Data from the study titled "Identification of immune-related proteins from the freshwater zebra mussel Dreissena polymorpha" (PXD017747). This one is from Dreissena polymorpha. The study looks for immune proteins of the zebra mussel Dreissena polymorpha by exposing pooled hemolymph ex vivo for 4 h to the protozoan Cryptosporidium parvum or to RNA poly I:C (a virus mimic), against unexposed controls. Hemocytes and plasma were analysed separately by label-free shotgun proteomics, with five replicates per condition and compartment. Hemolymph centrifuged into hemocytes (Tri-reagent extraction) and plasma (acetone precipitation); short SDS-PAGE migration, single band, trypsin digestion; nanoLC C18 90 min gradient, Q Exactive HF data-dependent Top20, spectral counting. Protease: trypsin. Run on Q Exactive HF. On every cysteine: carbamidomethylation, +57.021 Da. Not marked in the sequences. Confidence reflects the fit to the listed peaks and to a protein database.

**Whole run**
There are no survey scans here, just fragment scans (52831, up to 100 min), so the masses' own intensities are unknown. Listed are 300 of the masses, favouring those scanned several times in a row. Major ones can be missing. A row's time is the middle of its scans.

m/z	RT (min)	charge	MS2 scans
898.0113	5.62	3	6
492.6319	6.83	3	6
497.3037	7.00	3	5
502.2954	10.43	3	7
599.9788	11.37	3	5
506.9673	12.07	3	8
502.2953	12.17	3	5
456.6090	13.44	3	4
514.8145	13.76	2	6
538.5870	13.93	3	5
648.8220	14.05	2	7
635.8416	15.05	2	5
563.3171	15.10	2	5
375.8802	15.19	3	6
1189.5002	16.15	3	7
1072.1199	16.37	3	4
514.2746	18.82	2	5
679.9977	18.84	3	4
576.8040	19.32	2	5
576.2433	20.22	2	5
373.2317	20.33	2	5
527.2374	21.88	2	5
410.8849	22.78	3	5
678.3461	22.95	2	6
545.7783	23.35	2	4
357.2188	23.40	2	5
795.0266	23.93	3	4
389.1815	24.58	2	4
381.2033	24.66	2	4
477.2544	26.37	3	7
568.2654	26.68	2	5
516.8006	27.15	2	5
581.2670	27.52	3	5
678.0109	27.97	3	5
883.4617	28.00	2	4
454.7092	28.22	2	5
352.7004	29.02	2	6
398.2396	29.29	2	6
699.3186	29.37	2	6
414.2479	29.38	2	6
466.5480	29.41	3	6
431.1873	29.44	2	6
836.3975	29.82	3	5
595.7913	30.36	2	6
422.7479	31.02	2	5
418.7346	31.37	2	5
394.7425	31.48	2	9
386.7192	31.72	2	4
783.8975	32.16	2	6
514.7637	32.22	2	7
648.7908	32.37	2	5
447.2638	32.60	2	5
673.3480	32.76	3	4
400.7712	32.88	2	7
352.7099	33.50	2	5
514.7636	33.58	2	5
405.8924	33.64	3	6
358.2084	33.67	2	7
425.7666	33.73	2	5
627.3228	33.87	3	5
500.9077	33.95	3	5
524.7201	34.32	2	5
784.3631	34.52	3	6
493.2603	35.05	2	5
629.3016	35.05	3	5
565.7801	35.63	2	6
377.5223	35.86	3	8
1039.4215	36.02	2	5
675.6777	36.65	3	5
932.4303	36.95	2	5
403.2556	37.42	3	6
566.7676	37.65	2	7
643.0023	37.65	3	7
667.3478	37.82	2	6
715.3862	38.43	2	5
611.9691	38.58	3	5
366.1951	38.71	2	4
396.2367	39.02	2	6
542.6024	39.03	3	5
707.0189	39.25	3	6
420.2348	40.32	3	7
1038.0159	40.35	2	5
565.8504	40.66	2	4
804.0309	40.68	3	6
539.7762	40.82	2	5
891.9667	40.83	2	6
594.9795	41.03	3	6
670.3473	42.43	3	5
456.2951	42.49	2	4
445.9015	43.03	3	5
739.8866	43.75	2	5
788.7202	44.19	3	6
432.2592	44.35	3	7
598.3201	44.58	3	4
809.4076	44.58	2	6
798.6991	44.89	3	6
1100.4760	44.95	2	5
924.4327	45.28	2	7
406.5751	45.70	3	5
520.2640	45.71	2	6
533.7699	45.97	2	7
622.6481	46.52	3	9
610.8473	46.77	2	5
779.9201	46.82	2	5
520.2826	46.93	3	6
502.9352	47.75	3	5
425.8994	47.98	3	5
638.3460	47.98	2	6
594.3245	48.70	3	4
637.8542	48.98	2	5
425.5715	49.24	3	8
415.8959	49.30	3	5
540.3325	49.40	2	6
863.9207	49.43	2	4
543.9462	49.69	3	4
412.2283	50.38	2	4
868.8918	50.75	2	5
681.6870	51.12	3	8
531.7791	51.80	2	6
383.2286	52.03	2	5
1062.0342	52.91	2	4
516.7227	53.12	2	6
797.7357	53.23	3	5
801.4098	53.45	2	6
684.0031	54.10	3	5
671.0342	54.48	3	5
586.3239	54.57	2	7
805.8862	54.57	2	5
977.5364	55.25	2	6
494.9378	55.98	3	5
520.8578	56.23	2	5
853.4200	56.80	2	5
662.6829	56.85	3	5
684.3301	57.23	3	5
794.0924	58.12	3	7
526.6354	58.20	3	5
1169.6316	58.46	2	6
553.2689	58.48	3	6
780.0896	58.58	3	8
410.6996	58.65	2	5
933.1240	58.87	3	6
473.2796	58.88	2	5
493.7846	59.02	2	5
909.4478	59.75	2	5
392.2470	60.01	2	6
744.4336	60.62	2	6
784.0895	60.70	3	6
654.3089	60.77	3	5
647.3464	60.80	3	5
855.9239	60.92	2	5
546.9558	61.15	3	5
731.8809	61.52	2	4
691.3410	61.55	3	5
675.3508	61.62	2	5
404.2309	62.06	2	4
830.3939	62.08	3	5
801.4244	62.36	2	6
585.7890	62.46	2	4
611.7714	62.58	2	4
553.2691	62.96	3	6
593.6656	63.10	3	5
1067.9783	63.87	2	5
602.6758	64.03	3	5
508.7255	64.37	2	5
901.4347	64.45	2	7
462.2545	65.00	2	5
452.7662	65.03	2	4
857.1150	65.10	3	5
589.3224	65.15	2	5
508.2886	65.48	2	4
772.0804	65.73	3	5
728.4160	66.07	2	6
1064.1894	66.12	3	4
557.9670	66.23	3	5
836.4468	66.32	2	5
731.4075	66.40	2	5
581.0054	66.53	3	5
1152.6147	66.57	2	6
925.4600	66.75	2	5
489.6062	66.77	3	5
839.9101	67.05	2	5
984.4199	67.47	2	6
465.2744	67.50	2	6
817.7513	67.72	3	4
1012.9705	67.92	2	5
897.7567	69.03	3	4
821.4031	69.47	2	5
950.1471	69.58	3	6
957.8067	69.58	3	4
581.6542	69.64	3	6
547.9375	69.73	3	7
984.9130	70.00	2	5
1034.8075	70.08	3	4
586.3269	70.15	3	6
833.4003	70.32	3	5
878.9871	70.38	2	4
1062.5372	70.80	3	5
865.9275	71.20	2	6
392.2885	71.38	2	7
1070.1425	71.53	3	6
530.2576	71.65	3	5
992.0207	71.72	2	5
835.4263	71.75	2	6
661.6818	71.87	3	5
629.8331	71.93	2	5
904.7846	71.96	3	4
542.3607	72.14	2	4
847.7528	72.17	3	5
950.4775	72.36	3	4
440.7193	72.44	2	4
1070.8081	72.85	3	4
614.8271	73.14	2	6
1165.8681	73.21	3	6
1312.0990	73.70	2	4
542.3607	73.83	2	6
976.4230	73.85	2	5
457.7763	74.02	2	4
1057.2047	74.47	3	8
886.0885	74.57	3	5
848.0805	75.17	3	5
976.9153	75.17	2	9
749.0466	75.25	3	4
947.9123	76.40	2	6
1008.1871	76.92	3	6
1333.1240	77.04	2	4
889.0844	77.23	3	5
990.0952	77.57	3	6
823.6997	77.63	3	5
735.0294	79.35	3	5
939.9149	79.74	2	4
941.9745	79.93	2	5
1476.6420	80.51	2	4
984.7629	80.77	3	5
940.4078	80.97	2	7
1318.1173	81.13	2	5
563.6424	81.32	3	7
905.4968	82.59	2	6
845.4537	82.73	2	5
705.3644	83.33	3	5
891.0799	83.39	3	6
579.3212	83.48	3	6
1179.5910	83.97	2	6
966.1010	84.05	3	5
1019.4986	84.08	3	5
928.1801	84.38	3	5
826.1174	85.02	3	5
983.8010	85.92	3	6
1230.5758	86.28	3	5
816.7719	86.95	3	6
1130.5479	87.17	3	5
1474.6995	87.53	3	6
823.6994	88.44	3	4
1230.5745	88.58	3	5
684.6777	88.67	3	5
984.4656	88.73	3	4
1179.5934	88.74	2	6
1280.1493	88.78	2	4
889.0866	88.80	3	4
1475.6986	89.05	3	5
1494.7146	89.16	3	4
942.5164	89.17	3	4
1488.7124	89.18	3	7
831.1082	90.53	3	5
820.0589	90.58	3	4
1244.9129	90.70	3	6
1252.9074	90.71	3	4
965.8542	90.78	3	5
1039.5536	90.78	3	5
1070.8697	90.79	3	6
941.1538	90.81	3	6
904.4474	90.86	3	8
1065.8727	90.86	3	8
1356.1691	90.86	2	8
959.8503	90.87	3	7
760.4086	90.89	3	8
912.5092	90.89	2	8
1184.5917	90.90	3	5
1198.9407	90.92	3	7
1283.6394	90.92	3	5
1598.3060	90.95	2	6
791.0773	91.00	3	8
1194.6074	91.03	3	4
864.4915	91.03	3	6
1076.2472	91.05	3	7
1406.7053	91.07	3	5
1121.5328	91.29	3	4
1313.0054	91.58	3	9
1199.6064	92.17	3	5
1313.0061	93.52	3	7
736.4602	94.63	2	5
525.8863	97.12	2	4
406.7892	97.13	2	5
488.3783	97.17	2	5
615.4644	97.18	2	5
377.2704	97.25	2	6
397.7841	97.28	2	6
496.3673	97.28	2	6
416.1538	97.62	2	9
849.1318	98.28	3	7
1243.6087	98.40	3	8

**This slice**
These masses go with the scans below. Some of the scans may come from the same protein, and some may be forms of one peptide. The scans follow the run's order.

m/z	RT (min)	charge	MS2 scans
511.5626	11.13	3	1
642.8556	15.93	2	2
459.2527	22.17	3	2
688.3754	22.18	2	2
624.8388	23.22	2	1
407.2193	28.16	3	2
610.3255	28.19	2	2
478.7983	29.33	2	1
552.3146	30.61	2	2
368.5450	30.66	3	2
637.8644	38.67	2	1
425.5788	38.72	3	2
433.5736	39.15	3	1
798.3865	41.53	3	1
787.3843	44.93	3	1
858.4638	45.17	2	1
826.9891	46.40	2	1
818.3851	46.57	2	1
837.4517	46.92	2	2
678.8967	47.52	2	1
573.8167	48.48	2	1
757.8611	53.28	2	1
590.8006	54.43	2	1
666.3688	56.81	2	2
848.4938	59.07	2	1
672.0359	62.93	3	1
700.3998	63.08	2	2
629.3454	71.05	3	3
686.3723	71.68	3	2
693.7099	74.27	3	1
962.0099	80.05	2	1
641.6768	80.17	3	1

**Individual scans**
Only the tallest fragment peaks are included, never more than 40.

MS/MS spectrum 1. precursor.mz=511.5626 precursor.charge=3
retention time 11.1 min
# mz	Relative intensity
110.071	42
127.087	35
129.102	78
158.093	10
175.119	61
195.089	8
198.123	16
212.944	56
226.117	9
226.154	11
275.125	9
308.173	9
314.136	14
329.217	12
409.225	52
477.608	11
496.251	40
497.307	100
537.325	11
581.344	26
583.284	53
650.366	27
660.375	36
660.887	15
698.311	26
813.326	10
Leading candidate: LGHHSTSDDSSAYR
Estimated probability: 0.99
What each peak is: 110.071 (Imm-H), 158.093 (y1-NH3), 175.119 (y1), 308.173 (b3), 409.225 (y3), 496.251 (y4), 583.284 (y5), 698.311 (y6), 813.326 (y7)

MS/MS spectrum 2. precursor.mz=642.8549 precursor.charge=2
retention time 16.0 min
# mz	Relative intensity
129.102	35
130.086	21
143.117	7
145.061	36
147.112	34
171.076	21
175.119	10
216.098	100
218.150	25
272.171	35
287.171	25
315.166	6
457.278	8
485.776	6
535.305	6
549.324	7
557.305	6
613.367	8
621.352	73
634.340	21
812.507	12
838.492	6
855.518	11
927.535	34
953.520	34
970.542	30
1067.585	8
Leading candidate: SGAVDAK(carb)RPAAAK
Estimated probability: 0.85
What each peak is: 129.102 (y1-H2O), 130.086 (y1-NH3), 145.061 (b2), 147.112 (y1), 216.098 (b3), 218.150 (y2), 287.171 (a4), 315.166 (b4), 457.278 (y5), 485.776 (y9^2), 535.305 (y10^2), 613.367 (y6), 634.340 (prec-NH3^2), 838.492 (y8-NH3), 855.518 (y8), 953.520 (y9-NH3), 970.542 (y9)

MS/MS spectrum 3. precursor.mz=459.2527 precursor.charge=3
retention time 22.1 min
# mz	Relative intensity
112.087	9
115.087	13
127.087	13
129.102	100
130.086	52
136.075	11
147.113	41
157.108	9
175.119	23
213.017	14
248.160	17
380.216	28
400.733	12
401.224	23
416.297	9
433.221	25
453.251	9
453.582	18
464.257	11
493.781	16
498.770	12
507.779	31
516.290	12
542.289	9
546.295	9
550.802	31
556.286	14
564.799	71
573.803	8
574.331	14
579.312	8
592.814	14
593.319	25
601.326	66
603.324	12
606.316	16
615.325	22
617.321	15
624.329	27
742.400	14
Leading candidate: RFELGRPASNTK
Estimated probability: 0.99
What each peak is: 112.087 (Imm-R-NH3), 129.102 (y1-H2O), 130.086 (y1-NH3), 147.113 (y1), 248.160 (y2), 380.216 (b6^2), 433.221 (b3), 453.251 (prec-H2O^3), 453.582 (prec-NH3^3), 464.257 (b8^2), 498.770 (b9-H2O^2), 507.779 (b9^2), 546.295 (b4), 556.286 (b10-NH3^2), 564.799 (b10^2), 601.326 (y11-H2O^2), 603.324 (b5), 606.316 (b11-H2O^2), 615.325 (b11^2), 617.321 (y6), 742.400 (b6-NH3)

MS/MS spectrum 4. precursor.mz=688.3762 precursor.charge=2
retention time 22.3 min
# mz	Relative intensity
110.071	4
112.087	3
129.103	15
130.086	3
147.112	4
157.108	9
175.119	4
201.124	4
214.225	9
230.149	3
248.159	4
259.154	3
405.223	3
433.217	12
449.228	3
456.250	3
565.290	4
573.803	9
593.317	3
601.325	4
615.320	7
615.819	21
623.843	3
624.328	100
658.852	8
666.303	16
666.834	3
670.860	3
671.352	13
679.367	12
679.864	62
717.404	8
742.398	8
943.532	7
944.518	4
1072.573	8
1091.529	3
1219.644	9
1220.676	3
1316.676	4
Same neutral mass as scan 3, at another charge and at about the same time. Recurring here: scan 3's b3, b11^2, y1 and y2.
Leading candidate: RFELGRPASNTK
Estimated probability: 0.99
What each peak is: 112.087 (Imm-R-NH3), 129.103 (y1-H2O), 130.086 (y1-NH3), 147.112 (y1), 230.149 (y2-H2O), 248.159 (y2), 405.223 (a3), 433.217 (b3), 449.228 (y4), 601.325 (y11-H2O^2), 615.320 (b11^2), 679.367 (prec-H2O^2), 679.864 (prec-NH3^2), 742.398 (b6-NH3), 943.532 (y9), 1072.573 (y10), 1219.644 (y11)

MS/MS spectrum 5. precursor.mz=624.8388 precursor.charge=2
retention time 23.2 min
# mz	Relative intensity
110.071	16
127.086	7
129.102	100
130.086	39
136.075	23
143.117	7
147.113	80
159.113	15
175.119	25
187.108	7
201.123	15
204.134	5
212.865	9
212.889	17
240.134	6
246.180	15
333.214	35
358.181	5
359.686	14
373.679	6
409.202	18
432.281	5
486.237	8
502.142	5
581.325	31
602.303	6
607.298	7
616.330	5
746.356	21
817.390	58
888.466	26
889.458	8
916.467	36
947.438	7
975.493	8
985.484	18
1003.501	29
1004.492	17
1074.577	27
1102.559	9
Leading candidate: NSRQPYAVSVK
Estimated probability: 0.99
What each peak is: 129.102 (y1-H2O), 130.086 (y1-NH3), 136.075 (Imm-Y), 147.113 (y1), 159.113 (int(VS-CO)), 187.108 (int(VS)), 246.180 (y2), 333.214 (y3), 358.181 (b3), 373.679 (b6^2), 409.202 (b7^2), 432.281 (y4), 486.237 (b4), 616.330 (prec-NH3^2), 746.356 (b6), 817.390 (b7), 888.466 (a8), 916.467 (b8), 975.493 (a9), 985.484 (b9-H2O), 1003.501 (b9), 1102.559 (b10)

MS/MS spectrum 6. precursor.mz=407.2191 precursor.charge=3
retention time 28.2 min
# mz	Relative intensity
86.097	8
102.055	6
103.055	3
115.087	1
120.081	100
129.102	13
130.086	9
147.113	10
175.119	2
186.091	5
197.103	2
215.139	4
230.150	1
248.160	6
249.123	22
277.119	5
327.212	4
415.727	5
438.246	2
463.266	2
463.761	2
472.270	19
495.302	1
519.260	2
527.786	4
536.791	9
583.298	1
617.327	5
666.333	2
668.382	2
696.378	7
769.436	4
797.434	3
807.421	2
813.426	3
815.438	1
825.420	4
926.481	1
Against scan 3, the neutral mass is about 156.10 Da lighter. The peaks in common include that scan's y1, y2 and y6. Shifted by that mass: scan 3's b3 to 277.119 (b2 here).
Leading candidate: FELGRPASNTK
Estimated probability: 0.99
What each peak is: 86.097 (Imm-L/I), 102.055 (Imm-E), 120.081 (Imm-F), 129.102 (y1-H2O), 130.086 (y1-NH3), 147.113 (y1), 230.150 (y2-H2O), 248.160 (y2), 249.123 (a2), 277.119 (b2), 327.212 (int(LGR)), 415.727 (y8^2), 463.266 (y9-H2O^2), 463.761 (y9-NH3^2), 472.270 (y9^2), 527.786 (y10-H2O^2), 536.791 (y10^2), 617.327 (y6), 813.426 (y8-NH3)

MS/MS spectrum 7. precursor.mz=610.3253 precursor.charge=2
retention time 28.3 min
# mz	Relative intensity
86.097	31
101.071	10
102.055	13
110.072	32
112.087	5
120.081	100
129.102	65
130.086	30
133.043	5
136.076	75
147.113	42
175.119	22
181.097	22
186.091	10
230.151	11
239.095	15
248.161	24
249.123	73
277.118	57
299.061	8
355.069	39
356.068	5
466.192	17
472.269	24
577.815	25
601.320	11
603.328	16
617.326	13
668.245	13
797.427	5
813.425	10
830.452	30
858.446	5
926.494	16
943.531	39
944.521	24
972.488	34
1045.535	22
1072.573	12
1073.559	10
The same neutral mass as scan 6, in a different charge state and at about the same time. Recurring here: that scan's b2, y1, y2, y6 and y9^2.
Leading candidate: FELGRPASNTK
Estimated probability: 0.99
What each peak is: 86.097 (Imm-L/I), 102.055 (Imm-E), 112.087 (Imm-R-NH3), 120.081 (Imm-F), 129.102 (y1-H2O), 130.086 (y1-NH3), 147.113 (y1), 230.151 (y2-H2O), 248.161 (y2), 249.123 (a2), 277.118 (b2), 472.269 (y9^2), 601.320 (prec-H2O^2), 603.328 (b5), 617.326 (y6), 813.425 (y8-NH3), 830.452 (y8), 858.446 (b8), 943.531 (y9), 972.488 (b9), 1072.573 (y10)

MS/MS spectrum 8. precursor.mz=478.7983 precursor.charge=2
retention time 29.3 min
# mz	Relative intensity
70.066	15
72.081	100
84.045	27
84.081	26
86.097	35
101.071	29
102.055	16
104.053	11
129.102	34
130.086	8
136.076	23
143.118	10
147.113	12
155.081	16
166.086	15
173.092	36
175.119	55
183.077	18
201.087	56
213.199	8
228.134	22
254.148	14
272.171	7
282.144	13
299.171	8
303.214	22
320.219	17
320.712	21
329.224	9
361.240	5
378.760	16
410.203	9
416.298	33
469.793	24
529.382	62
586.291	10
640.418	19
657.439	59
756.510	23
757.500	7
Leading candidate: EAVQLLKR
Estimated probability: 0.99
What each peak is: 72.081 (Imm-V), 84.045 (Imm-E-H2O), 84.081 (Imm-K-NH3), 86.097 (Imm-L/I), 101.071 (Imm-Q), 102.055 (a1), 173.092 (a2), 175.119 (y1), 183.077 (b2-H2O), 201.087 (b2), 228.134 (int(VQ)), 282.144 (b3-H2O), 299.171 (int(AVQ)), 303.214 (y2), 320.712 (y5-NH3^2), 329.224 (y5^2), 378.760 (y6^2), 410.203 (b4-H2O), 416.298 (y3), 469.793 (prec-H2O^2), 529.382 (y4), 640.418 (y5-NH3), 657.439 (y5), 756.510 (y6)

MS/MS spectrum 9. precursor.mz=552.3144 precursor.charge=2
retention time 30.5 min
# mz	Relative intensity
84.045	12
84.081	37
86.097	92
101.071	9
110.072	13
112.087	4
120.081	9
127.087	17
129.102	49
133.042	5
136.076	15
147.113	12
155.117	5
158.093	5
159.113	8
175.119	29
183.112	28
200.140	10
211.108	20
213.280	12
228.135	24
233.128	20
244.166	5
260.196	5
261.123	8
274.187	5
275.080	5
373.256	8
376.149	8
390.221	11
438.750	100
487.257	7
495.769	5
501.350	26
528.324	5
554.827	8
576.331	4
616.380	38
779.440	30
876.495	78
Leading candidate: LNPYDKVVR
Estimated probability: 0.99
What each peak is: 84.081 (Imm-K-NH3), 86.097 (Imm-L/I), 112.087 (Imm-R-NH3), 136.076 (Imm-Y), 158.093 (y1-NH3), 175.119 (y1), 200.140 (a2), 211.108 (b2-NH3), 228.135 (b2), 233.128 (int(PY-CO)), 261.123 (int(PY)), 274.187 (y2), 373.256 (y3), 376.149 (int(PYD)), 390.221 (y6^2), 438.750 (y7^2), 487.257 (y8-NH3^2), 495.769 (y8^2), 501.350 (y4), 616.380 (y5), 779.440 (y6), 876.495 (y7)

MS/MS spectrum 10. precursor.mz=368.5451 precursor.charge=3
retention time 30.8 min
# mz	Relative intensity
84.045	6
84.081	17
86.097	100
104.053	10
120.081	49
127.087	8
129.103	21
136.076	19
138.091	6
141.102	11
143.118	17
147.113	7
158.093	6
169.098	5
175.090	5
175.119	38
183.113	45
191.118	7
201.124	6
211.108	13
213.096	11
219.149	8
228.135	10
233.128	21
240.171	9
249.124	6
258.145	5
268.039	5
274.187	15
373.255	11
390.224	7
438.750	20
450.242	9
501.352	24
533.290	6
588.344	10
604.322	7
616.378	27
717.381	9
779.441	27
Same neutral mass as scan 9, at another charge and at about the same time. Recurring here: scan 9's y1, y2, y3, y4, y5, y6, y6^2 and y7^2.
Leading candidate: LNPYDKVVR
Estimated probability: 0.99
What each peak is: 84.081 (Imm-K-NH3), 86.097 (Imm-L/I), 136.076 (Imm-Y), 158.093 (y1-NH3), 175.119 (y1), 211.108 (b2-NH3), 228.135 (b2), 274.187 (y2), 373.255 (y3), 390.224 (y6^2), 438.750 (y7^2), 501.352 (y4), 616.378 (y5), 779.441 (y6)

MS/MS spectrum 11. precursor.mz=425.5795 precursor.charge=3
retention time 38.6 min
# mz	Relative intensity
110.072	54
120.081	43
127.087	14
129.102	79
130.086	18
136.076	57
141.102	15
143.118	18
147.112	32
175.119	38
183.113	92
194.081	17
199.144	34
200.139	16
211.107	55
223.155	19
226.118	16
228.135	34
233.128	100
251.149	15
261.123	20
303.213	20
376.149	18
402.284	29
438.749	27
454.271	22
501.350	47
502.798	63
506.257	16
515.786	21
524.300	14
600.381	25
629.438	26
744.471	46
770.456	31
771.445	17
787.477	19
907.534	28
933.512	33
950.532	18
Leading candidate: unidentified

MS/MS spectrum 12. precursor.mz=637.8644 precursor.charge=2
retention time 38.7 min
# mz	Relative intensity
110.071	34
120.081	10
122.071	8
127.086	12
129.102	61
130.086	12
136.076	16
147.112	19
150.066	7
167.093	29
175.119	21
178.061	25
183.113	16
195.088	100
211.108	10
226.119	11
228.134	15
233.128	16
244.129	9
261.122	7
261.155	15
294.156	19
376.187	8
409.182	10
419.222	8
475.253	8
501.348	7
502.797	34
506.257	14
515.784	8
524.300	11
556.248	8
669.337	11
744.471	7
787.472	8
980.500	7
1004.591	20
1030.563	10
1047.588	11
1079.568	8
Leading candidate: LNPYDK(carb)VVRK
Estimated probability: 0.35
What each peak is: 129.102 (y1-H2O), 130.086 (y1-NH3), 136.076 (Imm-Y), 147.112 (y1), 211.108 (b2-NH3), 228.134 (b2), 501.348 (y4), 515.784 (y8-NH3^2), 524.300 (y8^2), 787.472 (y6), 1030.563 (y8-NH3), 1047.588 (y8)

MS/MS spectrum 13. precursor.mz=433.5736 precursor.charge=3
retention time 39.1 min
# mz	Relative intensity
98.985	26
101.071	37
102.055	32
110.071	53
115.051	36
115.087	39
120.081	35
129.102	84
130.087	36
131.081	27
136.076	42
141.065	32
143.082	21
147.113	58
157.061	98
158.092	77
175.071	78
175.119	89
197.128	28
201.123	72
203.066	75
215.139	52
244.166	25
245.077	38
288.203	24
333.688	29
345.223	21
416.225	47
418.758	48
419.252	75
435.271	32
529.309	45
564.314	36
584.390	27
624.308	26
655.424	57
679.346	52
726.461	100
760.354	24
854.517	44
Leading candidate: SDEIQAALRAPK
Estimated probability: 0.99
What each peak is: 101.071 (Imm-Q), 102.055 (Imm-E), 129.102 (y1-H2O), 130.087 (y1-NH3), 147.113 (y1), 175.071 (a2), 203.066 (b2), 244.166 (y2), 419.252 (y8-NH3^2), 584.390 (y5), 655.424 (y6), 726.461 (y7), 854.517 (y8)

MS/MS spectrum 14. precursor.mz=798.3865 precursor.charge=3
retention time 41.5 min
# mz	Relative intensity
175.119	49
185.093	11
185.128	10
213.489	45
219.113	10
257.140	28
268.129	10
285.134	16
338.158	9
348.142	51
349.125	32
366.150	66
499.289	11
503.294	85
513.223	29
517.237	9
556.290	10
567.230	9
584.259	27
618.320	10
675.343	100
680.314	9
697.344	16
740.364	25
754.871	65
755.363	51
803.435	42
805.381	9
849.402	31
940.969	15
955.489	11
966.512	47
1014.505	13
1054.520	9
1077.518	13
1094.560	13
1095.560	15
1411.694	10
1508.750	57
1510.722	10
Leading candidate: NNHFAISTPSTEQYKGDGIASR
Estimated probability: 0.99
What each peak is: 175.119 (y1), 185.093 (int(PS)), 185.128 (int(AI)), 219.113 (int(FA)), 257.140 (int(HF-CO)), 285.134 (int(HF)), 338.158 (a3), 348.142 (b3-H2O), 349.125 (b3-NH3), 366.150 (b3), 503.294 (y5), 513.223 (b4), 567.230 (b5-NH3), 584.259 (b5), 618.320 (y6), 675.343 (y7), 680.314 (b6-NH3), 697.344 (b6), 754.871 (y14^2), 803.435 (y8), 940.969 (y18^2), 966.512 (y9), 1014.505 (y19^2), 1077.518 (y10-NH3), 1094.560 (y10), 1095.560 (y10 13C), 1411.694 (y13), 1508.750 (y14)

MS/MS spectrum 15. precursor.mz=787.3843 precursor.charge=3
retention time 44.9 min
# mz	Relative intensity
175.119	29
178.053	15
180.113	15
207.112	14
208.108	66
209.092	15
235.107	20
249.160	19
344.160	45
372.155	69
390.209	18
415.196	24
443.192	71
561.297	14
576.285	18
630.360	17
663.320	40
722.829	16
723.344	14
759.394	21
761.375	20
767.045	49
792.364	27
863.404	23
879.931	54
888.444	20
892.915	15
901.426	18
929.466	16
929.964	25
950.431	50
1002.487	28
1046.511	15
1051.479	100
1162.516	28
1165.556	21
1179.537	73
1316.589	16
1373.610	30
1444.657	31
Leading candidate: unidentified

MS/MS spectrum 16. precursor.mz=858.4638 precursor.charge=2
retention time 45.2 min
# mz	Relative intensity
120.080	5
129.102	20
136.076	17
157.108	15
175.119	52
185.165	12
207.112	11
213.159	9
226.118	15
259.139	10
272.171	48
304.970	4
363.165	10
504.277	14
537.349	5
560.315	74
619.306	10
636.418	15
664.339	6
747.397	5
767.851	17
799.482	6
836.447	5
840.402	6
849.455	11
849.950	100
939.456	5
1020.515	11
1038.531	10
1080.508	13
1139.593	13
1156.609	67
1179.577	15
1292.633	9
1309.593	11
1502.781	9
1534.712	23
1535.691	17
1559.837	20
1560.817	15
Leading candidate: RGPLIVYNQDNGLTR
Estimated probability: 0.99
What each peak is: 136.076 (Imm-Y), 157.108 (y1-H2O), 175.119 (y1), 185.165 (int(IV-CO)), 213.159 (int(IV)), 259.139 (y2-NH3), 537.349 (b5), 560.315 (y5), 636.418 (b6), 664.339 (b12^2), 799.482 (b7), 849.455 (prec-H2O^2), 849.950 (prec-NH3^2), 1080.508 (y9), 1139.593 (b10-NH3), 1156.609 (b10), 1179.577 (y10)
Looks chimeric with: YAQYDKAVVPQCECLKDTVER [z=3] - 363.165 (b3), 504.277 (y4), 619.306 (y5), 747.397 (y6), 939.456 (b8), 1020.515 (y8), 1038.531 (b9), 1309.593 (y10)

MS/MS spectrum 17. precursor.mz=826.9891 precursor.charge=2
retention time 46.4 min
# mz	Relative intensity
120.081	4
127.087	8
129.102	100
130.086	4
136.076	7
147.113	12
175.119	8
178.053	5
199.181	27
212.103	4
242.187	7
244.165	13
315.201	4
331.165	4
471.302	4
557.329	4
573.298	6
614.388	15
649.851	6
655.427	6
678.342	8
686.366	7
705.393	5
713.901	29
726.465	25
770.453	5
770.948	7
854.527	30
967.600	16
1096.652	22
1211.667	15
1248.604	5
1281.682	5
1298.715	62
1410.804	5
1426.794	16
Compared with scan 13, the neutral mass is about 354.26 Da heavier. Recurring here: that scan's y1, y2, y6, y7 and y8. Shifted by that mass: that scan's b2 to 557.329 (b5 here).
Leading candidate: LLKSDEIQAALRAPK
Estimated probability: 0.99
What each peak is: 129.102 (y1-H2O), 130.086 (y1-NH3), 147.113 (y1), 199.181 (a2), 242.187 (int(LK)), 244.165 (y2), 315.201 (y3), 471.302 (y4), 557.329 (b5), 649.851 (y12^2), 655.427 (y6), 686.366 (b6), 705.393 (y13-NH3^2), 713.901 (y13^2), 726.465 (y7), 770.453 (y14^2), 770.948 (y14^2 13C), 854.527 (y8), 967.600 (y9), 1096.652 (y10), 1211.667 (y11), 1281.682 (y12-NH3), 1298.715 (y12), 1426.794 (y13)

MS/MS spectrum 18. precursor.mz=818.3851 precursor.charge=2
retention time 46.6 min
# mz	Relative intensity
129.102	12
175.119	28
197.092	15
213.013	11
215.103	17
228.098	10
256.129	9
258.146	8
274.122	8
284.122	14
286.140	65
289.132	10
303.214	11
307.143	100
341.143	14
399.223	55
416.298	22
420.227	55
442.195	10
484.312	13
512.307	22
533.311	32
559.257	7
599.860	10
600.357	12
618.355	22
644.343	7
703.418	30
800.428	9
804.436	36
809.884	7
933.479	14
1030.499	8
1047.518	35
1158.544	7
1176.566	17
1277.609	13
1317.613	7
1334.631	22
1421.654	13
Leading candidate: (ac)-ATSGTENEWSDIKR
Estimated probability: 0.99
What each peak is: 175.119 (y1), 197.092 (b2-H2O), 215.103 (b2), 284.122 (b3-H2O), 303.214 (y2), 341.143 (b4-H2O), 416.298 (y3), 442.195 (b5-H2O), 618.355 (y5), 804.436 (y6), 933.479 (y7), 1030.499 (y8-NH3), 1047.518 (y8), 1158.544 (y9-H2O), 1176.566 (y9), 1277.609 (y10), 1317.613 (y11-NH3), 1334.631 (y11), 1421.654 (y12)

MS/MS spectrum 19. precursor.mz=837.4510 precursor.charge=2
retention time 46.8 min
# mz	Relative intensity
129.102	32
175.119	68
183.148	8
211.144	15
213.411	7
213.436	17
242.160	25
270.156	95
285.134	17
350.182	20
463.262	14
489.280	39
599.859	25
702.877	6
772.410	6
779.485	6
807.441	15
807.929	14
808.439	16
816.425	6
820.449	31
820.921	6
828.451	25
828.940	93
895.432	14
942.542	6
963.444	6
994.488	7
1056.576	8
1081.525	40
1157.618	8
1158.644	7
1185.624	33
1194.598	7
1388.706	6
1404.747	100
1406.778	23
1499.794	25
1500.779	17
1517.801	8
Leading candidate: (ac)-ARPLLSVYNEKGER
Estimated probability: 0.99
What each peak is: 175.119 (y1), 183.148 (int(PL-CO)), 211.144 (int(PL)), 242.160 (a2), 270.156 (b2), 350.182 (b3-NH3), 463.262 (b4-NH3), 489.280 (y4), 702.877 (y12^2), 772.410 (y13-NH3^2), 779.485 (b7), 828.451 (prec-H2O^2), 828.940 (prec-NH3^2), 895.432 (y7), 942.542 (b8), 994.488 (y8), 1056.576 (b9), 1081.525 (y9), 1185.624 (b10), 1194.598 (y10), 1404.747 (y12), 1499.794 (b13)

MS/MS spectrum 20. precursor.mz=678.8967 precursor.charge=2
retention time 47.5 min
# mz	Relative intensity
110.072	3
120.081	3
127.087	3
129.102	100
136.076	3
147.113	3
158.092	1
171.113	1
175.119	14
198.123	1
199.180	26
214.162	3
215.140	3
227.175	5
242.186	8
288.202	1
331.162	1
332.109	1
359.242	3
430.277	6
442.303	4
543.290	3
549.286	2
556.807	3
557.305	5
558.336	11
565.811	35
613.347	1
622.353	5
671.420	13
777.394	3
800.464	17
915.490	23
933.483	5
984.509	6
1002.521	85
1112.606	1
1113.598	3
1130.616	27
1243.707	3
Compared with scan 17, the neutral mass is about 296.18 Da lighter. Moved by the same mass: scan 17's y4 to 175.119 (y1 here), y6 to 359.242 (y3 here), y7 to 430.277 (y4 here), y8 to 558.336 (y5 here), y9 to 671.420 (y6 here).
Leading candidate: LLKSDEIQAALR
Estimated probability: 0.99
What each peak is: 158.092 (y1-NH3), 175.119 (y1), 199.180 (a2), 227.175 (b2), 242.186 (int(LK)), 288.202 (y2), 331.162 (int(KSD)), 332.109 (int(SDE)), 359.242 (y3), 430.277 (y4), 442.303 (b4), 556.807 (y10-H2O^2), 558.336 (y5), 565.811 (y10^2), 613.347 (y11-H2O^2), 622.353 (y11^2), 671.420 (y6), 800.464 (y7), 915.490 (y8), 984.509 (y9-H2O), 1002.521 (y9), 1112.606 (y10-H2O), 1113.598 (y10-NH3), 1130.616 (y10), 1243.707 (y11)

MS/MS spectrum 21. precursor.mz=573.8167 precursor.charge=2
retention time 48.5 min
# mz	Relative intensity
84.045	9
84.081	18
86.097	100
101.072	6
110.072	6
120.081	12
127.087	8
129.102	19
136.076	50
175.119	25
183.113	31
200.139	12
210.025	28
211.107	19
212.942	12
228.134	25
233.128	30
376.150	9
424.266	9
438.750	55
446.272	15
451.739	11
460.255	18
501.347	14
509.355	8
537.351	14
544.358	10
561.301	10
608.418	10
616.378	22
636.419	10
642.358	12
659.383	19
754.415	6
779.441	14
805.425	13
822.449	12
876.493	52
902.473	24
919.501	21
Relative to scan 9, the neutral mass is about 43.00 Da heavier. Shared peaks include scan 9's b2 and y1. Moved by the same mass, divided by the ion's charge: that scan's y4 to 544.358, y5 to 659.383, y6 to 822.449, y7 to 919.501, y7^2 to 460.255.
Leading candidate: LNPYDK(carb)VVR
Estimated probability: 0.85
What each peak is: 86.097 (Imm-L/I), 136.076 (Imm-Y), 175.119 (y1), 200.139 (a2), 211.107 (b2-NH3), 228.134 (b2), 376.150 (int(PYD)), 451.739 (y7-NH3^2), 460.255 (y7^2), 544.358 (y4), 642.358 (y5-NH3), 659.383 (y5), 805.425 (y6-NH3), 822.449 (y6), 902.473 (y7-NH3), 919.501 (y7)

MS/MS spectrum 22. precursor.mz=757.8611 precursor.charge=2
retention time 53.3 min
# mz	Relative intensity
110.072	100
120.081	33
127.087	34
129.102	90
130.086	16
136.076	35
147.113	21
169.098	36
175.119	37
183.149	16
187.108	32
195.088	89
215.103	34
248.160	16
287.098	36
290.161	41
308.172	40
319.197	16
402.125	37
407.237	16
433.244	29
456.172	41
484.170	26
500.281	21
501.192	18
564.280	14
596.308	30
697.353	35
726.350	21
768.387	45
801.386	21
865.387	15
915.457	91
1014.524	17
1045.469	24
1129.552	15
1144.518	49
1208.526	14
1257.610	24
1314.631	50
Leading candidate: VDGNDVFATYNATK
Estimated probability: 0.99
What each peak is: 120.081 (Imm-F), 129.102 (y1-H2O), 130.086 (y1-NH3), 136.076 (Imm-Y), 147.113 (y1), 187.108 (a2), 215.103 (b2), 248.160 (y2), 287.098 (int(DGN)), 319.197 (y3), 402.125 (int(DGND)), 433.244 (y4), 484.170 (b5-NH3), 501.192 (b5), 596.308 (y5), 697.353 (y6), 768.387 (y7), 915.457 (y8), 1014.524 (y9), 1129.552 (y10)
Looks chimeric with: HGIVEDWDLM(ox)ER [z=2] - 175.119 (y1), 195.088 (b2), 308.172 (b3), 407.237 (b4), 564.280 (y4), 865.387 (y6), 1208.526 (y9)

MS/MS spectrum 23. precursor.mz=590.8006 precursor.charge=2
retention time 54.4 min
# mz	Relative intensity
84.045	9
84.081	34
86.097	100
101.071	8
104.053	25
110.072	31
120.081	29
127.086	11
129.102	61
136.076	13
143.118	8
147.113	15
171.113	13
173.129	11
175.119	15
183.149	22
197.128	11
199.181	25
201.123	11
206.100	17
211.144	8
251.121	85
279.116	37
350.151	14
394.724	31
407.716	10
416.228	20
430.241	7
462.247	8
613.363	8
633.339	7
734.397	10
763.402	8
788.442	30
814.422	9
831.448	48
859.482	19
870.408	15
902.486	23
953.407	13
Leading candidate: MFAPTK(carb)TWR
Estimated probability: 0.90
What each peak is: 104.053 (Imm-M), 120.081 (Imm-F), 175.119 (y1), 251.121 (a2), 279.116 (b2), 350.151 (b3), 407.716 (y6-NH3^2), 416.228 (y6^2), 462.247 (y3), 633.339 (y4), 734.397 (y5), 814.422 (y6-NH3), 831.448 (y6), 902.486 (y7)

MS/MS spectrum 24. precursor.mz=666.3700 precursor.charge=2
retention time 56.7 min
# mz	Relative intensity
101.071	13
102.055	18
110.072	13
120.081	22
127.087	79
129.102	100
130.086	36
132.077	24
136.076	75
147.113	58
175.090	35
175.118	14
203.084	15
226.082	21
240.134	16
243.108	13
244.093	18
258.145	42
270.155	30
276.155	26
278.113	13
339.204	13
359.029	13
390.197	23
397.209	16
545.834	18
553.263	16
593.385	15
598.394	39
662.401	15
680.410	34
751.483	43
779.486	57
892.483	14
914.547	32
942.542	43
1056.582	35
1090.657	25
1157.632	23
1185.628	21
Against scan 19, the neutral mass is about 342.16 Da lighter. Recurring here: that scan's b2, b7, b8, b9 and b10. Shifted by that mass: that scan's y4 to 147.113 (y1 here), y7 to 553.263 (y4 here).
Leading candidate: (ac)-ARPLLSVYNEK
Estimated probability: 0.99
What each peak is: 102.055 (Imm-E), 129.102 (y1-H2O), 130.086 (y1-NH3), 136.076 (Imm-Y), 147.113 (y1), 226.082 (int(NE-H2O)), 244.093 (int(NE)), 258.145 (y2-H2O), 270.155 (b2), 276.155 (y2), 278.113 (int(YN)), 390.197 (y3), 553.263 (y4), 593.385 (b5), 662.401 (b6-H2O), 680.410 (b6), 751.483 (a7), 779.486 (b7), 914.547 (a8), 942.542 (b8), 1056.582 (b9), 1157.632 (a10), 1185.628 (b10)

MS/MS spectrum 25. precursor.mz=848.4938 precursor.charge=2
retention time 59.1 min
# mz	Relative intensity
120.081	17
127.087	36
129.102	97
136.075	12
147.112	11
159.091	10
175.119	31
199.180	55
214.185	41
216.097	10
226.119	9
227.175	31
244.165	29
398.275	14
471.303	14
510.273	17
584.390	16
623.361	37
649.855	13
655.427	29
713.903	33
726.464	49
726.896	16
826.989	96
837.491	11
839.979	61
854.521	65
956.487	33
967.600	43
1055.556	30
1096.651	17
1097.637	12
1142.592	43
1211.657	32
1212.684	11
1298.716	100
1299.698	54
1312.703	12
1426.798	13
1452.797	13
Leading candidate: (carb)-LLKSDEIQAALRAPK
Estimated probability: 0.40
Also possible: LLK(carb)SDEIQAALRAPK, probability 0.40
The peaks do not settle the modification site.
What each peak is for the first candidate: 129.102 (a1), 147.112 (y1), 244.165 (y2), 398.275 (b3), 471.303 (y4), 584.390 (y5), 649.855 (y12^2), 655.427 (y6), 713.903 (y13^2), 726.464 (y7), 837.491 (y8-NH3), 839.979 (prec-NH3^2), 854.521 (y8), 967.600 (y9), 1096.651 (y10), 1211.657 (y11), 1298.716 (y12), 1426.798 (y13), 1452.797 (b13)

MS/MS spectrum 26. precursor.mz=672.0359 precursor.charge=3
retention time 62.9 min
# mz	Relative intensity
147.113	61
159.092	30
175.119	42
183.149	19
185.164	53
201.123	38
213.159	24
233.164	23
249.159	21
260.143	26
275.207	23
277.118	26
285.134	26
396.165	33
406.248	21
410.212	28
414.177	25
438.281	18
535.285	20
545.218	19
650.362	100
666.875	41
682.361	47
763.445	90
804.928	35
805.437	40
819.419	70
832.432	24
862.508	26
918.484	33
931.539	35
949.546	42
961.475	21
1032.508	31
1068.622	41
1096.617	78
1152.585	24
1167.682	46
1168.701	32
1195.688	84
Leading candidate: APIRPDIVSFVHFEMKK
Estimated probability: 0.99
What each peak is: 147.113 (y1), 185.164 (int(IV-CO)), 213.159 (int(IV)), 260.143 (int(MK)), 275.207 (y2), 277.118 (int(FE)), 285.134 (int(HF)), 396.165 (int(HFE-H2O)), 406.248 (y3), 410.212 (y6^2), 414.177 (int(HFE)), 438.281 (b4), 535.285 (y4), 545.218 (int(HFEM)), 650.362 (b6), 666.875 (b12^2), 682.361 (y5), 763.445 (b7), 804.928 (b14^2), 805.437 (b14^2 13C), 819.419 (y6), 862.508 (b8), 918.484 (y7), 931.539 (b9-H2O), 949.546 (b9), 1068.622 (a10), 1096.617 (b10), 1152.585 (y9), 1167.682 (a11), 1195.688 (b11)

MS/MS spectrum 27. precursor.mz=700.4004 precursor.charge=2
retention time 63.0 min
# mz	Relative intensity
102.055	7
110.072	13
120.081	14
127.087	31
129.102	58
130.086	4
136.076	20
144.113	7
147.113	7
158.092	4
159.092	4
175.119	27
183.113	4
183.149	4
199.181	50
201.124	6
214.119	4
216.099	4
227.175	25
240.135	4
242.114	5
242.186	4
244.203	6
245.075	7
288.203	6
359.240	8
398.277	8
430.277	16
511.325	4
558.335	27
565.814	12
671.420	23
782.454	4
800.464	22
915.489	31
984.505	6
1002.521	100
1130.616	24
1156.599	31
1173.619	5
Relative to scan 20, the neutral mass is about 43.01 Da heavier. The peaks in common include scan 20's y2, y3, y4, y5, y6, y7, y8 and y9. Moved by the same mass: that scan's y10 to 1173.619.
Leading candidate: LLK(carb)SDEIQAALR
Estimated probability: 0.85
What each peak is: 102.055 (Imm-E), 158.092 (y1-NH3), 175.119 (y1), 199.181 (a2), 227.175 (b2), 245.075 (int(DE)), 288.203 (y2), 359.240 (y3), 398.277 (b3), 430.277 (y4), 558.335 (y5), 671.420 (y6), 782.454 (y7-H2O), 800.464 (y7), 915.489 (y8), 984.505 (y9-H2O), 1002.521 (y9), 1156.599 (y10-NH3), 1173.619 (y10)

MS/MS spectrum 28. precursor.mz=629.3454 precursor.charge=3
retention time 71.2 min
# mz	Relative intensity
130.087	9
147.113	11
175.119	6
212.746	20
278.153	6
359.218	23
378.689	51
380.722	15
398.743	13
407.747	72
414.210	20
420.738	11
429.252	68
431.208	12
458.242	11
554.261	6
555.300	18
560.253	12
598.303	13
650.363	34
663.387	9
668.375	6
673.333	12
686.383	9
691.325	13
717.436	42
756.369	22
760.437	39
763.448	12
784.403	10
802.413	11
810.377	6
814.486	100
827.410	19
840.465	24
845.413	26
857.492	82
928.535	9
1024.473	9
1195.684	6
Relative to scan 26, this peptide measures about 128.07 Da lighter. Shared peaks include that scan's b6, b7, b11 and y1.
Leading candidate: APIRPDIVSFVHFEMK
Estimated probability: 0.85
What each peak is: 130.087 (y1-NH3), 147.113 (y1), 278.153 (y2), 554.261 (y4), 650.363 (b6), 691.325 (y5), 763.448 (b7), 1195.684 (b11)

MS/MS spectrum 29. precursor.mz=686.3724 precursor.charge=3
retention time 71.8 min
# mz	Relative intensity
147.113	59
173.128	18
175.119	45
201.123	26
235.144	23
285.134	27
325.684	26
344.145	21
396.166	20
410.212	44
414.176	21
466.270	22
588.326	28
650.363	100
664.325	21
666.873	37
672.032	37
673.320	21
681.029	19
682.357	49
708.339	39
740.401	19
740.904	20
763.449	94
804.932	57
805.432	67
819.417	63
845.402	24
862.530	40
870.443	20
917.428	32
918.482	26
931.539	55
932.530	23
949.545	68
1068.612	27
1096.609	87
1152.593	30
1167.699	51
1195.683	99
Relative to scan 26, this peptide measures about 43.01 Da heavier. Shared peaks include that scan's b6, b7, b9, b10, b11, b12^2, b14^2 and y1.
Leading candidate: APIRPDIVSFVHFEMK(carb)K
Estimated probability: 0.60
Also possible: APIRPDIVSFVHFEMKK(carb), probability 0.20
The peaks do not settle the modification site.
What each peak is for the first candidate: 147.113 (y1), 285.134 (int(HF)), 325.684 (b6^2), 396.166 (int(HFE-H2O)), 414.176 (int(HFE)), 466.270 (b9-H2O^2), 650.363 (b6), 666.873 (b12^2), 708.339 (y5-NH3), 740.401 (b13^2), 740.904 (b13^2 13C), 763.449 (b7), 804.932 (b14^2), 805.432 (b14^2 13C), 845.402 (y6-NH3), 870.443 (b15^2), 931.539 (b9-H2O), 932.530 (b9-NH3), 949.545 (b9), 1068.612 (a10), 1096.609 (b10), 1195.683 (b11)

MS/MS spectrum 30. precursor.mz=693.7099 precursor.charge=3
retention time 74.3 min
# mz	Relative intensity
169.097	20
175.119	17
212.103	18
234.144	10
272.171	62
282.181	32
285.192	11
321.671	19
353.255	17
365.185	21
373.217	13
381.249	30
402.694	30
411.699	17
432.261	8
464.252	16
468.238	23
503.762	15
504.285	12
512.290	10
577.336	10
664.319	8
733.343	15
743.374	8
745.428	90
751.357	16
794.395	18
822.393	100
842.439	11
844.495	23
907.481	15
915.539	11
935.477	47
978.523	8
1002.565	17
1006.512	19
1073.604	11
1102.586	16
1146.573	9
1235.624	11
Leading candidate: RYALCSALAASAVPALVMSK
Estimated probability: 0.99
What each peak is: 169.097 (int(PA)), 234.144 (y2), 282.181 (int(PAL)), 365.185 (y3), 373.217 (y7^2), 381.249 (int(VPAL)), 402.694 (b7-H2O^2), 411.699 (b7^2), 464.252 (y4), 468.238 (b8^2), 503.762 (b9^2), 512.290 (int(PALVM)), 577.336 (y5), 664.319 (b5), 733.343 (b6-H2O), 743.374 (b15-NH3^2), 745.428 (y7), 751.357 (b6), 794.395 (a7), 822.393 (b7), 844.495 (y8), 907.481 (a8), 915.539 (y9), 935.477 (b8), 978.523 (a9), 1002.565 (y10), 1006.512 (b9), 1073.604 (y11), 1146.573 (b11-H2O), 1235.624 (b12)

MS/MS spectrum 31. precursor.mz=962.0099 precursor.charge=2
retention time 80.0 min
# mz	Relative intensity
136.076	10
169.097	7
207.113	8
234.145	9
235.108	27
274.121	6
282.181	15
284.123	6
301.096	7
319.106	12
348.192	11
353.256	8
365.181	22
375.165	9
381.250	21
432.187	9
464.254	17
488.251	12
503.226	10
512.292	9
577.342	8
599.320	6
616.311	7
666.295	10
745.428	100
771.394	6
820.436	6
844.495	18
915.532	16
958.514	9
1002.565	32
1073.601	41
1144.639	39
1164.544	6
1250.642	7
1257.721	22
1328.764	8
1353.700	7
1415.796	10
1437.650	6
Relative to scan 30, this peptide measures about 156.10 Da lighter. The peaks in common include scan 30's y3, y4, y5, y7, y8, y9, y10 and y11. Shifted by that mass: scan 30's b7 to 666.295 (b6 here).
Leading candidate: YALCSALAASAVPALVMSK
Estimated probability: 0.99
What each peak is: 136.076 (Imm-Y), 169.097 (int(PA)), 207.113 (a2), 234.145 (y2), 235.108 (b2), 274.121 (int(LC)), 282.181 (int(PAL)), 301.096 (int(CSA-H2O)), 319.106 (int(CSA)), 348.192 (b3), 365.181 (y3), 381.250 (int(VPAL)), 464.254 (y4), 512.292 (int(PALVM)), 577.342 (y5), 599.320 (int(PALVMS)), 666.295 (b6), 745.428 (y7), 844.495 (y8), 915.532 (y9), 1002.565 (y10), 1073.601 (y11), 1144.639 (y12), 1257.721 (y13), 1328.764 (y14), 1415.796 (y15)

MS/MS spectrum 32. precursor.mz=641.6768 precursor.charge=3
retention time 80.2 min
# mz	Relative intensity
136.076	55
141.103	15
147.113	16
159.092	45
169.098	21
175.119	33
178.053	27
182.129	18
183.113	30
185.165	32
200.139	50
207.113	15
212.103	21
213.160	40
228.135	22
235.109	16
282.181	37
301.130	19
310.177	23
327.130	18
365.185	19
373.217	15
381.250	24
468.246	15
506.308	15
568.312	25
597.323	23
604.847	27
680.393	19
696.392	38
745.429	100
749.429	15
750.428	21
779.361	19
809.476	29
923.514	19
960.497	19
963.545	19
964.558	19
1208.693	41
The same neutral mass as scan 31, in a different charge state and at about the same time. Shared peaks include that scan's b2, y3 and y7.
Leading candidate: YALCSALAASAVPALVMSK
Estimated probability: 0.90
What each peak is: 136.076 (Imm-Y), 147.113 (y1), 207.113 (a2), 235.109 (b2), 282.181 (int(PAL)), 365.185 (y3), 373.217 (y7^2), 381.250 (int(VPAL)), 745.429 (y7)

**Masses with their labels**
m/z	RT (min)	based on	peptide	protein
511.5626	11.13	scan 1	LGHHSTSDDSSAYR	2-oxoisovalerate dehydrogenase subunit alpha (A0A9D4R254)
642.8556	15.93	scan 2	SGAVDAK(carb)RPAAAK	Large ribosomal subunit protein uL4 C-terminal domain-containing protein (A0A9D4QJX5)
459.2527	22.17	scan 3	RFELGRPASNTK	40S ribosomal protein S8 (A0A9D4SBX3)
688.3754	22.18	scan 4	RFELGRPASNTK	40S ribosomal protein S8 (A0A9D4SBX3)
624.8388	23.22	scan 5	NSRQPYAVSVK	Large ribosomal subunit protein uL4 C-terminal domain-containing protein (A0A9D4QJX5)
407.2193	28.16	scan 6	FELGRPASNTK	40S ribosomal protein S8 (A0A9D4SBX3)
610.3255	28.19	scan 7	FELGRPASNTK	40S ribosomal protein S8 (A0A9D4SBX3)
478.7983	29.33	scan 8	EAVQLLKR	Large ribosomal subunit protein uL4 C-terminal domain-containing protein (A0A9D4QJX5)
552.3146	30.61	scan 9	LNPYDKVVR	Large ribosomal subunit protein uL4 C-terminal domain-containing protein (A0A9D4QJX5)
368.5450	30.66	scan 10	LNPYDKVVR	Large ribosomal subunit protein uL4 C-terminal domain-containing protein (A0A9D4QJX5)
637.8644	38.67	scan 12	LNPYDK(carb)VVRK (only a guess)	Large ribosomal subunit protein uL4 C-terminal domain-containing protein (A0A9D4QJX5), if the peptide is right
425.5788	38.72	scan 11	unlabelled	-
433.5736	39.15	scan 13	SDEIQAALRAPK	Large ribosomal subunit protein uL4 C-terminal domain-containing protein (A0A9D4QJX5)
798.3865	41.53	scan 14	NNHFAISTPSTEQYKGDGIASR	2-oxoisovalerate dehydrogenase subunit alpha (A0A9D4R254)
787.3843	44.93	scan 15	unlabelled	-
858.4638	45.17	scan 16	RGPLIVYNQDNGLTR	Large ribosomal subunit protein uL4 C-terminal domain-containing protein (A0A9D4QJX5)
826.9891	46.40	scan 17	LLKSDEIQAALRAPK	Large ribosomal subunit protein uL4 C-terminal domain-containing protein (A0A9D4QJX5)
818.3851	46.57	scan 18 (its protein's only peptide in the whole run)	(ac)-ATSGTENEWSDIKR	Cytosolic purine 5'-nucleotidase (A0A9D4ITP3) (rests on one peptide)
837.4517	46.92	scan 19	(ac)-ARPLLSVYNEKGER	Large ribosomal subunit protein uL4 C-terminal domain-containing protein (A0A9D4QJX5)
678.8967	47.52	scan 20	LLKSDEIQAALR	Large ribosomal subunit protein uL4 C-terminal domain-containing protein (A0A9D4QJX5)
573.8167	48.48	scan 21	LNPYDK(carb)VVR	Large ribosomal subunit protein uL4 C-terminal domain-containing protein (A0A9D4QJX5)
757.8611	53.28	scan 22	VDGNDVFATYNATK	2-oxoisovalerate dehydrogenase subunit alpha (A0A9D4R254)
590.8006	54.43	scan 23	MFAPTK(carb)TWR	Large ribosomal subunit protein uL4 C-terminal domain-containing protein (A0A9D4QJX5)
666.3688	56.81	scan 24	(ac)-ARPLLSVYNEK	Large ribosomal subunit protein uL4 C-terminal domain-containing protein (A0A9D4QJX5)
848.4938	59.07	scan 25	(carb)-LLKSDEIQAALRAPK (site uncertain)	Large ribosomal subunit protein uL4 C-terminal domain-containing protein (A0A9D4QJX5)
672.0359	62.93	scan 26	APIRPDIVSFVHFEMKK	Large ribosomal subunit protein uL4 C-terminal domain-containing protein (A0A9D4QJX5)
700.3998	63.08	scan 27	LLK(carb)SDEIQAALR	Large ribosomal subunit protein uL4 C-terminal domain-containing protein (A0A9D4QJX5)
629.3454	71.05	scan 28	APIRPDIVSFVHFEMK	Large ribosomal subunit protein uL4 C-terminal domain-containing protein (A0A9D4QJX5)
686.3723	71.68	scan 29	APIRPDIVSFVHFEMK(carb)K (site uncertain)	Large ribosomal subunit protein uL4 C-terminal domain-containing protein (A0A9D4QJX5)
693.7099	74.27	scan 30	RYALCSALAASAVPALVMSK	Large ribosomal subunit protein uL4 C-terminal domain-containing protein (A0A9D4QJX5)
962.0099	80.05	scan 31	YALCSALAASAVPALVMSK	Large ribosomal subunit protein uL4 C-terminal domain-containing protein (A0A9D4QJX5)
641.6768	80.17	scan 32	YALCSALAASAVPALVMSK	Large ribosomal subunit protein uL4 C-terminal domain-containing protein (A0A9D4QJX5)

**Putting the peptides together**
- Scans 1, 14 and 22: 3 peptides of 2-oxoisovalerate dehydrogenase subunit alpha (DPMN_093686, A0A9D4R254). These scans cover residues 263-284, 295-308 and 330-343 of its 445 residues.
- Scans 2, 5, 8, 9, 10, 13, 16, 17, 19, 20, 21, 23, 24, 25, 26, 27, 28, 29, 30, 31 and 32: 15 peptides of Large ribosomal subunit protein uL4 C-terminal domain-containing protein (DPMN_106586, A0A9D4QJX5). These scans cover residues 2-15, 28-55, 99-107, 119-138, 164-171, 203-217, 290-304, 326-334 and 349-361 of its 382 residues. Scan 12 may belong here too.
- Scans 3, 4, 6 and 7: 2 peptides of 40S ribosomal protein S8 (DPMN_022731, A0A9D4SBX3). These scans cover residues 26-37 of its 129 residues.